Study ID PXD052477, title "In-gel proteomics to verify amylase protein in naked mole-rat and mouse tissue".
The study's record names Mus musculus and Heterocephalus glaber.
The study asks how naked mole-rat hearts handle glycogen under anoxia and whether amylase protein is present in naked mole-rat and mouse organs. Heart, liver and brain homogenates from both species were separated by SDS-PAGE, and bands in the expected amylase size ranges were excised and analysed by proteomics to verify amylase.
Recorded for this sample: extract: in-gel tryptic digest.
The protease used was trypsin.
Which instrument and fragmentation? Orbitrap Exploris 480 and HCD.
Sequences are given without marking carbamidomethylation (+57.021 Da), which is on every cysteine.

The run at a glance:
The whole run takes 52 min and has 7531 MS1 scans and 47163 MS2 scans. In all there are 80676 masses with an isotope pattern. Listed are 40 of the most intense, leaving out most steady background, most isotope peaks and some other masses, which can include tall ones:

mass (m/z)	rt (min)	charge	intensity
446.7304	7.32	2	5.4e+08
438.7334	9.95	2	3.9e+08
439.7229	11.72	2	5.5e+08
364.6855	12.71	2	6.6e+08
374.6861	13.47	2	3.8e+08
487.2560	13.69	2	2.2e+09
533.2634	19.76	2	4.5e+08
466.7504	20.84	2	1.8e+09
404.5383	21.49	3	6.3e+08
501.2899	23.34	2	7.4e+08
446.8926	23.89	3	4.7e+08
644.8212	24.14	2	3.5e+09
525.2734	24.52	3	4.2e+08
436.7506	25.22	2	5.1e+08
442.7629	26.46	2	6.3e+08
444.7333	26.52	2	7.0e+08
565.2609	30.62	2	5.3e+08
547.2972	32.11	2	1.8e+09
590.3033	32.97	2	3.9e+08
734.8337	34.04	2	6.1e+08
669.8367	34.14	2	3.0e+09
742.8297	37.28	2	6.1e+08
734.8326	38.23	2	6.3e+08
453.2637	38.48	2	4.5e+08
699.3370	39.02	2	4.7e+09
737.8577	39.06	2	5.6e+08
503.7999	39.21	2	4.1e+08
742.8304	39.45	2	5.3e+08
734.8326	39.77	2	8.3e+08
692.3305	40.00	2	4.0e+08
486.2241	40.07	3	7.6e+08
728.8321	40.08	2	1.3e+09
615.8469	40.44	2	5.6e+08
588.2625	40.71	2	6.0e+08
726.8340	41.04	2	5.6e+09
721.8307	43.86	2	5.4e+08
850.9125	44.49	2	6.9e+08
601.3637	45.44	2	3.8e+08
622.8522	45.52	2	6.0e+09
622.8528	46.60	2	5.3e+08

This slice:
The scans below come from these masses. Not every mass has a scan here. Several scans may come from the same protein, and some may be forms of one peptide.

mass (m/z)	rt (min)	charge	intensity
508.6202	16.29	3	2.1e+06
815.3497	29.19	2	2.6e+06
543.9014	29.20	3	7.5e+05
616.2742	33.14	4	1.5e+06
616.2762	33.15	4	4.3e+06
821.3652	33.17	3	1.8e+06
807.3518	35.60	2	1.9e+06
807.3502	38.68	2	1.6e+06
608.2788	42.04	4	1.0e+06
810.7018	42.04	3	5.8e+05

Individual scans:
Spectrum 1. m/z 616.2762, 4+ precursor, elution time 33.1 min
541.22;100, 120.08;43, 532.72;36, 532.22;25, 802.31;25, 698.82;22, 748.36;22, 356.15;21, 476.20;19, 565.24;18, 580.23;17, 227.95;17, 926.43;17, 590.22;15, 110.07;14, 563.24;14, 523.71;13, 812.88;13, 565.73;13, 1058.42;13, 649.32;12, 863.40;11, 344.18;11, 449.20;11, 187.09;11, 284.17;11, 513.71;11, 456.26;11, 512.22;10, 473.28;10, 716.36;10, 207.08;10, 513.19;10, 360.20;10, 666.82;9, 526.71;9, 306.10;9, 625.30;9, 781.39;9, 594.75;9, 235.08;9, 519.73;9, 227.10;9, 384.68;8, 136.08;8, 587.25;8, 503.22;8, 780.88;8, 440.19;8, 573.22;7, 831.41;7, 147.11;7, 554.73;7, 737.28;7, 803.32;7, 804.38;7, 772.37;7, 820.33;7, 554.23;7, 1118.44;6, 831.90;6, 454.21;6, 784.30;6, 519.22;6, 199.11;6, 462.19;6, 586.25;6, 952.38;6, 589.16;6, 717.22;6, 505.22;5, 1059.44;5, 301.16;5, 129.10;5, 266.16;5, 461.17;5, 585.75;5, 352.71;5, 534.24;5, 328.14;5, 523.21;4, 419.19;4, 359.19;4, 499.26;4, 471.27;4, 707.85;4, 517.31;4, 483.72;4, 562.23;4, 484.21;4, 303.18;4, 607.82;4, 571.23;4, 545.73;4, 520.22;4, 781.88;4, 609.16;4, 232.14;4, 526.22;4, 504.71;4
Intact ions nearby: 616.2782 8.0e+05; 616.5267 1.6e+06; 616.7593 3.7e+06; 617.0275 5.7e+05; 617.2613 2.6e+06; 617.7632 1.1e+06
Sequence: M[+15.9949]SPEEFTEVM[+15.9949]NQREQFYHK [secure, 99%]
From: Hydroxymethylglutaryl-CoA synthase (HMGCS2, G5BV18, Heterocephalus glaber)
Ions assigned:
* 110.07 = imm H
* 120.08 = imm F
* 129.10 = y1-H2O
* 136.08 = imm Y
* 147.11 = y1
* 207.08 = a2
* 235.08 = b2
* 266.16 = y2-H2O
* 284.17 = y2
* 356.15 = int. PEE
* 461.17 = b4
* 503.22 = int. PEEF
* 590.22 = b5
* 625.30 = y9(2+)
* 666.82 = y10-CH4SO(2+)
* 698.82 = y10(2+)
* 716.36 = y11-CH4SO(2+)
* 737.28 = b6
* 748.36 = y11(2+)
* 780.88 = y12-CH4SO(2+)
* 781.39 = y12-CH4SO(2+) isotope
* 804.38 = y12-NH3(2+)
* 812.88 = y12(2+)
* 820.33 = b7-H2O
* 831.41 = y13-CH4SO(2+)
* 863.40 = y13(2+)

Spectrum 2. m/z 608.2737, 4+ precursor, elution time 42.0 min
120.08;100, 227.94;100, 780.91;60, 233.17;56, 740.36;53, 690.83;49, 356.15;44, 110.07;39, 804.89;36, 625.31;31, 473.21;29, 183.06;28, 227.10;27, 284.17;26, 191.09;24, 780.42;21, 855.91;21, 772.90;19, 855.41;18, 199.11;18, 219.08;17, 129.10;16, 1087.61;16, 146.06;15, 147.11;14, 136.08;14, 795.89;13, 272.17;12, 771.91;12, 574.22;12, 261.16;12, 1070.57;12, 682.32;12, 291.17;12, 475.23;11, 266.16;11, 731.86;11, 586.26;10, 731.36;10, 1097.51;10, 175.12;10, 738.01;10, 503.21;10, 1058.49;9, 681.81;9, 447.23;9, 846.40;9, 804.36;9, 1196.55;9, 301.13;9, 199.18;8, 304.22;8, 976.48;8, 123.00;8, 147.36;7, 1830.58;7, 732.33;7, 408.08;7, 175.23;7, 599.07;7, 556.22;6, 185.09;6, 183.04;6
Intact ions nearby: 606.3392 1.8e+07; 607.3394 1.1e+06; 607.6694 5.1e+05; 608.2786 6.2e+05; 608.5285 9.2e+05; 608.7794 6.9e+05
Compared with scan 1, this peptide measures about 32.01 Da lighter. The peaks in common include that scan's y1, y2 and y9(2+).
Sequence: MSPEEFTEVMNQREQFYHK [probable, 90%]
From: Hydroxymethylglutaryl-CoA synthase (HMGCS2, G5BV18, Heterocephalus glaber)
Ions assigned:
* 110.07 = imm H
* 120.08 = imm F
* 129.10 = y1-H2O
* 136.08 = imm Y
* 147.11 = y1
* 185.09 = int. SP
* 191.09 = a2
* 199.11 = int. PE-CO
* 219.08 = b2
* 227.10 = int. PE
* 266.16 = y2-H2O
* 284.17 = y2
* 301.13 = int. YH
* 356.15 = int. PEE
* 447.23 = y3
* 503.21 = int. PEEF
* 574.22 = b5
* 625.31 = y9(2+)
* 681.81 = y10-H2O(2+)
* 682.32 = y10-NH3(2+)
* 690.83 = y10(2+)
* 731.36 = y11-H2O(2+)
* 731.86 = y11-NH3(2+)
* 738.01 = y17(3+)
* 740.36 = y11(2+)
* 795.89 = y12-H2O(2+)
* 804.89 = y12(2+)
* 846.40 = y13-H2O(2+)
* 855.41 = y13(2+)
* 855.91 = y13(2+) isotope
* 1097.51 = y17-H2O(2+)

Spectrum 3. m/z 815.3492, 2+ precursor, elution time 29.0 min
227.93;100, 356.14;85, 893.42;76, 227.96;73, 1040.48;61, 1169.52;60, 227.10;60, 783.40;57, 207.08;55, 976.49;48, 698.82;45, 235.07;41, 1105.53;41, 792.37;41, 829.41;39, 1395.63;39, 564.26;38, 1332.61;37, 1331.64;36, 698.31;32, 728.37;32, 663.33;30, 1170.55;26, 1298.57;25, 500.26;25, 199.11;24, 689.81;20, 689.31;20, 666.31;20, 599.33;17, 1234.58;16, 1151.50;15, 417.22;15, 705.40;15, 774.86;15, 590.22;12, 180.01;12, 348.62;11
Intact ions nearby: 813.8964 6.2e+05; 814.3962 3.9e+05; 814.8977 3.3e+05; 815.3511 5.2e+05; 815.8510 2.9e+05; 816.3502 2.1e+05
Sequence: M[+15.9949]SPEEFTEVM[+15.9949]NQR [secure, 99%]
From: Hydroxymethylglutaryl-CoA synthase (HMGCS2, G5BV18, Heterocephalus glaber)
Ions assigned:
* 199.11 = int. PE-CO
* 207.08 = a2
* 227.10 = int. PE
* 235.07 = b2
* 356.14 = int. PEE
* 417.22 = y3
* 500.26 = y4-CH4SO
* 564.26 = y4
* 599.33 = y5-CH4SO
* 663.33 = y5
* 689.31 = y11-H2O(2+)
* 689.81 = y11-NH3(2+)
* 698.31 = y11(2+)
* 698.82 = y11(2+) isotope
* 728.37 = y6-CH4SO
* 792.37 = y6
* 829.41 = y7-CH4SO
* 893.42 = y7
* 976.49 = y8-CH4SO
* 1040.48 = y8
* 1105.53 = y9-CH4SO
* 1151.50 = y9-H2O
* 1169.52 = y9
* 1298.57 = y10
* 1395.63 = y11

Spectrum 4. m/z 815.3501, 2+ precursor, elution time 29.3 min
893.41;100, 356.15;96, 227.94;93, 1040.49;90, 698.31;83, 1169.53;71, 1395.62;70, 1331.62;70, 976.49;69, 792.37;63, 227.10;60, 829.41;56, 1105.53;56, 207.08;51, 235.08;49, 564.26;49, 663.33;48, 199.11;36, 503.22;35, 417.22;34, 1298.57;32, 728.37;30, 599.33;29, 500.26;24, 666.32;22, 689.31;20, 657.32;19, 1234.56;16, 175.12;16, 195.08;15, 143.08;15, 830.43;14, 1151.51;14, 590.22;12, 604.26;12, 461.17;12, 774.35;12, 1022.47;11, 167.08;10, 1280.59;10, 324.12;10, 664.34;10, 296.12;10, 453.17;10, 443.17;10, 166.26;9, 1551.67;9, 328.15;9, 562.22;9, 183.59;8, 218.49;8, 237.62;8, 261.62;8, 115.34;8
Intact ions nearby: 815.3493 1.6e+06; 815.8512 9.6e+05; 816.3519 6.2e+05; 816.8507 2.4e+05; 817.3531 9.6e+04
Same precursor as scan 3 and at about the same time. Shared peaks include scan 3's y5, y6, y7, y8, y9, y10, y11 and y11(2+).
Sequence: M[+15.9949]SPEEFTEVM[+15.9949]NQR [secure, 99%]
From: Hydroxymethylglutaryl-CoA synthase (HMGCS2, G5BV18, Heterocephalus glaber)
Ions assigned:
* 175.12 = y1
* 199.11 = int. PE-CO
* 207.08 = a2
* 227.10 = int. PE
* 235.08 = b2
* 356.15 = int. PEE
* 417.22 = y3
* 461.17 = b4
* 500.26 = y4-CH4SO
* 503.22 = int. PEEF
* 562.22 = a5
* 564.26 = y4
* 590.22 = b5
* 599.33 = y5-CH4SO
* 663.33 = y5
* 666.32 = y11-CH4SO(2+)
* 689.31 = y11-H2O(2+)
* 698.31 = y11(2+)
* 728.37 = y6-CH4SO
* 774.35 = y6-H2O
* 792.37 = y6
* 893.41 = y7
* 976.49 = y8-CH4SO
* 1022.47 = y8-H2O
* 1040.49 = y8
* 1105.53 = y9-CH4SO
* 1151.51 = y9-H2O
* 1169.53 = y9
* 1298.57 = y10
* 1331.62 = y11-CH4SO
* 1395.62 = y11

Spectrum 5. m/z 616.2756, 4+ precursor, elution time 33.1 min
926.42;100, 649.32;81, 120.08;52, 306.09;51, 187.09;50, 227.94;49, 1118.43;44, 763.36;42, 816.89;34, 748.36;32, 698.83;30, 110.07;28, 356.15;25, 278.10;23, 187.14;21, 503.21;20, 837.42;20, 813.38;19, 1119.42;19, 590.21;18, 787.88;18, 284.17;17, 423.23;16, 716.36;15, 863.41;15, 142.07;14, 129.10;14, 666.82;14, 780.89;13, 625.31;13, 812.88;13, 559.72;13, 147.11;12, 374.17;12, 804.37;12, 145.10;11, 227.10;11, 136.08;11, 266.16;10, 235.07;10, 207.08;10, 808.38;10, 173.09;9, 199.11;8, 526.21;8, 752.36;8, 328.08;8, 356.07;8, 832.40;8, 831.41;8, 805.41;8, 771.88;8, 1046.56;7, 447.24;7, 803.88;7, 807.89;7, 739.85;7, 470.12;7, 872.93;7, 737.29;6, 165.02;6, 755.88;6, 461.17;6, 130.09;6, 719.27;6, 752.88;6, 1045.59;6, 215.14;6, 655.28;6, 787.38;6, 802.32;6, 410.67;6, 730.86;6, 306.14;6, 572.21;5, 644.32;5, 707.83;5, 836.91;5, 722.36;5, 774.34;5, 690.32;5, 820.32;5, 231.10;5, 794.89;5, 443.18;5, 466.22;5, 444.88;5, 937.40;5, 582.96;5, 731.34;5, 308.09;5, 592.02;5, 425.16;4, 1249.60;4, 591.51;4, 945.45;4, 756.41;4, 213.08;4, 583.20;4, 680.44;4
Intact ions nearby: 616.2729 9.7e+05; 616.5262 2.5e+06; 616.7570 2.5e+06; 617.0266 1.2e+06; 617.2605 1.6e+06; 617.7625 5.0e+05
Same precursor as scan 1 and at about the same time. Shared peaks include that scan's b6, y1, y2, y9(2+), y10(2+), y11(2+), y12(2+) and y13(2+).
Sequence: M[+15.9949]SPEEFTEVM[+15.9949]NQREQFYHK [secure, 99%]
From: Hydroxymethylglutaryl-CoA synthase (HMGCS2, G5BV18, Heterocephalus glaber)
Ions assigned:
* 110.07 = imm H
* 120.08 = imm F
* 129.10 = y1-H2O
* 130.09 = y1-NH3
* 136.08 = imm Y
* 147.11 = y1
* 207.08 = a2
* 235.07 = b2
* 266.16 = y2-H2O
* 284.17 = y2
* 356.15 = int. PEE
* 443.18 = int. SPEE
* 447.24 = y3
* 461.17 = b4
* 466.22 = y10(3+)
* 503.21 = int. PEEF
* 526.21 = b5-CH4SO
* 572.21 = b5-H2O
* 590.21 = b5
* 625.31 = y9(2+)
* 666.82 = y10-CH4SO(2+)
* 690.32 = y10-NH3(2+)
* 698.83 = y10(2+)
* 716.36 = y11-CH4SO(2+)
* 719.27 = b6-H2O
* 722.36 = y5
* 737.29 = b6
* 739.85 = y11-NH3(2+)
* 748.36 = y11(2+)
* 774.34 = b7-CH4SO
* 780.89 = y12-CH4SO(2+)
* 803.88 = y12-H2O(2+)
* 804.37 = y12-NH3(2+)
* 812.88 = y12(2+)
* 813.38 = y12(2+) isotope
* 820.32 = b7-H2O
* 831.41 = y13-CH4SO(2+)
* 863.41 = y13(2+)
* 1249.60 = y9

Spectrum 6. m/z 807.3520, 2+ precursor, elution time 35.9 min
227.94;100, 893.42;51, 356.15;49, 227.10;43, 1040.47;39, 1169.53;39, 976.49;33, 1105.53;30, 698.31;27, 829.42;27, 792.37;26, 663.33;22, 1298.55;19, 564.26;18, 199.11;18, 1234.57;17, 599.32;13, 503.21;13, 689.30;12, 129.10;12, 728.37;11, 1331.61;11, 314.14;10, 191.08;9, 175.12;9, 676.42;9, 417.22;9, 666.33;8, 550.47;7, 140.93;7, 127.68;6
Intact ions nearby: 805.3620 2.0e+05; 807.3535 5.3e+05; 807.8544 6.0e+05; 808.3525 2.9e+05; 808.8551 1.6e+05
Compared with scan 3, the neutral mass is about 15.99 Da lighter. Recurring here: scan 3's y3, y4, y5, y6, y7, y8, y9 and y11(2+).
Sequence: MSPEEFTEVM[+15.9949]NQR [secure, 99%]
From: Hydroxymethylglutaryl-CoA synthase (HMGCS2, G5BV18, Heterocephalus glaber)
Ions assigned:
* 175.12 = y1
* 191.08 = a2
* 314.14 = int. SPE
* 356.15 = int. PEE
* 417.22 = y3
* 503.21 = int. PEEF
* 564.26 = y4
* 599.32 = y5-CH4SO
* 663.33 = y5
* 689.30 = y11-H2O(2+)
* 698.31 = y11(2+)
* 728.37 = y6-CH4SO
* 792.37 = y6
* 893.42 = y7
* 976.49 = y8-CH4SO
* 1040.47 = y8
* 1105.53 = y9-CH4SO
* 1169.53 = y9
* 1234.57 = y10-CH4SO

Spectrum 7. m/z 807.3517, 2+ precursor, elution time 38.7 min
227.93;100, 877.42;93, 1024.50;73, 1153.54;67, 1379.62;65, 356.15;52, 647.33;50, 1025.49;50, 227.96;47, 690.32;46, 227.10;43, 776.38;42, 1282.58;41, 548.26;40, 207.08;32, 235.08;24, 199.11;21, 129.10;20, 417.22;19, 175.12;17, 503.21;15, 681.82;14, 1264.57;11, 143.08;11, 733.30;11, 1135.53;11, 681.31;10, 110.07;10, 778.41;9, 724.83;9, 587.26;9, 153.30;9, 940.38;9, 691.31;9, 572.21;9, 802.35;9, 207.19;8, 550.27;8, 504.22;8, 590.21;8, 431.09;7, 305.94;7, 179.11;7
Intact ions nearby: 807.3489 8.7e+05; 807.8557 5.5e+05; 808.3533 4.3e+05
Compared with scan 3, the neutral mass is about 15.99 Da lighter. The peaks in common include that scan's b2 and y3. Moved by the same mass: that scan's y4 to 548.26, y5 to 647.33, y6 to 776.38, y7 to 877.42, y8 to 1024.50.
Sequence: M[+15.9949]SPEEFTEVMNQR [secure, 99%]
From: Hydroxymethylglutaryl-CoA synthase (HMGCS2, G5BV18, Heterocephalus glaber)
Ions assigned:
* 175.12 = y1
* 199.11 = int. PE-CO
* 207.08 = a2
* 227.10 = int. PE
* 235.08 = b2
* 356.15 = int. PEE
* 417.22 = y3
* 503.21 = int. PEEF
* 548.26 = y4
* 572.21 = b5-H2O
* 590.21 = b5
* 647.33 = y5
* 681.31 = y11-H2O(2+)
* 681.82 = y11-NH3(2+)
* 690.32 = y11(2+)
* 724.83 = y12-H2O(2+)
* 733.30 = int. PEEFTE
* 776.38 = y6
* 877.42 = y7
* 1024.50 = y8
* 1135.53 = y9-H2O
* 1153.54 = y9
* 1264.57 = y10-H2O
* 1282.58 = y10
* 1379.62 = y11

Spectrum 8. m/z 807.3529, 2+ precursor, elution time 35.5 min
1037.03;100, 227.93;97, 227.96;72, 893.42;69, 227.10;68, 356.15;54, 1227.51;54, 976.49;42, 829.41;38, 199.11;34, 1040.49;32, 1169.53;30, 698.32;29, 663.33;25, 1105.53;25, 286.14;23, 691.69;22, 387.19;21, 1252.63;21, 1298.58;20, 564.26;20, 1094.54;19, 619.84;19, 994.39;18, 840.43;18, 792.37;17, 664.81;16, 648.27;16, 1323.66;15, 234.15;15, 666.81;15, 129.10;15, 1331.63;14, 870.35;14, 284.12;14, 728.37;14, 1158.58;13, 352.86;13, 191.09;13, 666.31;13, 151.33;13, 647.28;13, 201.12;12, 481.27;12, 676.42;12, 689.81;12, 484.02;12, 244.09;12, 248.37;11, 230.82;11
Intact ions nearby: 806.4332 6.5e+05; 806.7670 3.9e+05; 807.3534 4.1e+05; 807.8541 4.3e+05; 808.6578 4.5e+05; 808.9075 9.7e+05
Same precursor as scan 6 and at about the same time. The peaks in common include scan 6's y4, y5, y6, y7, y8, y9 and y11(2+).
Sequence: MSPEEFTEVM[+15.9949]NQR [secure, 99%]
From: Hydroxymethylglutaryl-CoA synthase (HMGCS2, G5BV18, Heterocephalus glaber)
Ions assigned:
* 191.09 = a2
* 356.15 = int. PEE
* 564.26 = y4
* 663.33 = y5
* 689.81 = y11-NH3(2+)
* 698.32 = y11(2+)
* 728.37 = y6-CH4SO
* 792.37 = y6
* 893.42 = y7
* 976.49 = y8-CH4SO
* 1040.49 = y8
* 1105.53 = y9-CH4SO
* 1169.53 = y9
* 1298.58 = y10
* 1331.63 = y11-CH4SO

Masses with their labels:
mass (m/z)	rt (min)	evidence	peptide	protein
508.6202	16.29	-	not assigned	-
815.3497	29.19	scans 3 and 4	M[+15.9949]SPEEFTEVM[+15.9949]NQR	HMGCS2
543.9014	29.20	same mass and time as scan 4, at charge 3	M[+15.9949]SPEEFTEVM[+15.9949]NQR	HMGCS2
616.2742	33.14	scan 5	M[+15.9949]SPEEFTEVM[+15.9949]NQREQFYHK	HMGCS2
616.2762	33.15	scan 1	M[+15.9949]SPEEFTEVM[+15.9949]NQREQFYHK	HMGCS2
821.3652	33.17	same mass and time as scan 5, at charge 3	M[+15.9949]SPEEFTEVM[+15.9949]NQREQFYHK	HMGCS2
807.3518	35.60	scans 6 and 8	MSPEEFTEVM[+15.9949]NQR	HMGCS2
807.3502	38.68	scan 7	M[+15.9949]SPEEFTEVMNQR	HMGCS2
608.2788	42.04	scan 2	MSPEEFTEVMNQREQFYHK	HMGCS2
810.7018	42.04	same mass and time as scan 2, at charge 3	MSPEEFTEVMNQREQFYHK	HMGCS2

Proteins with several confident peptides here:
- Scans 1, 2, 3, 4, 5, 6, 7 and 8: 2 peptides of Hydroxymethylglutaryl-CoA synthase (HMGCS2, G5BV18, Heterocephalus glaber). These scans cover residues 455-473 of its 508 residues.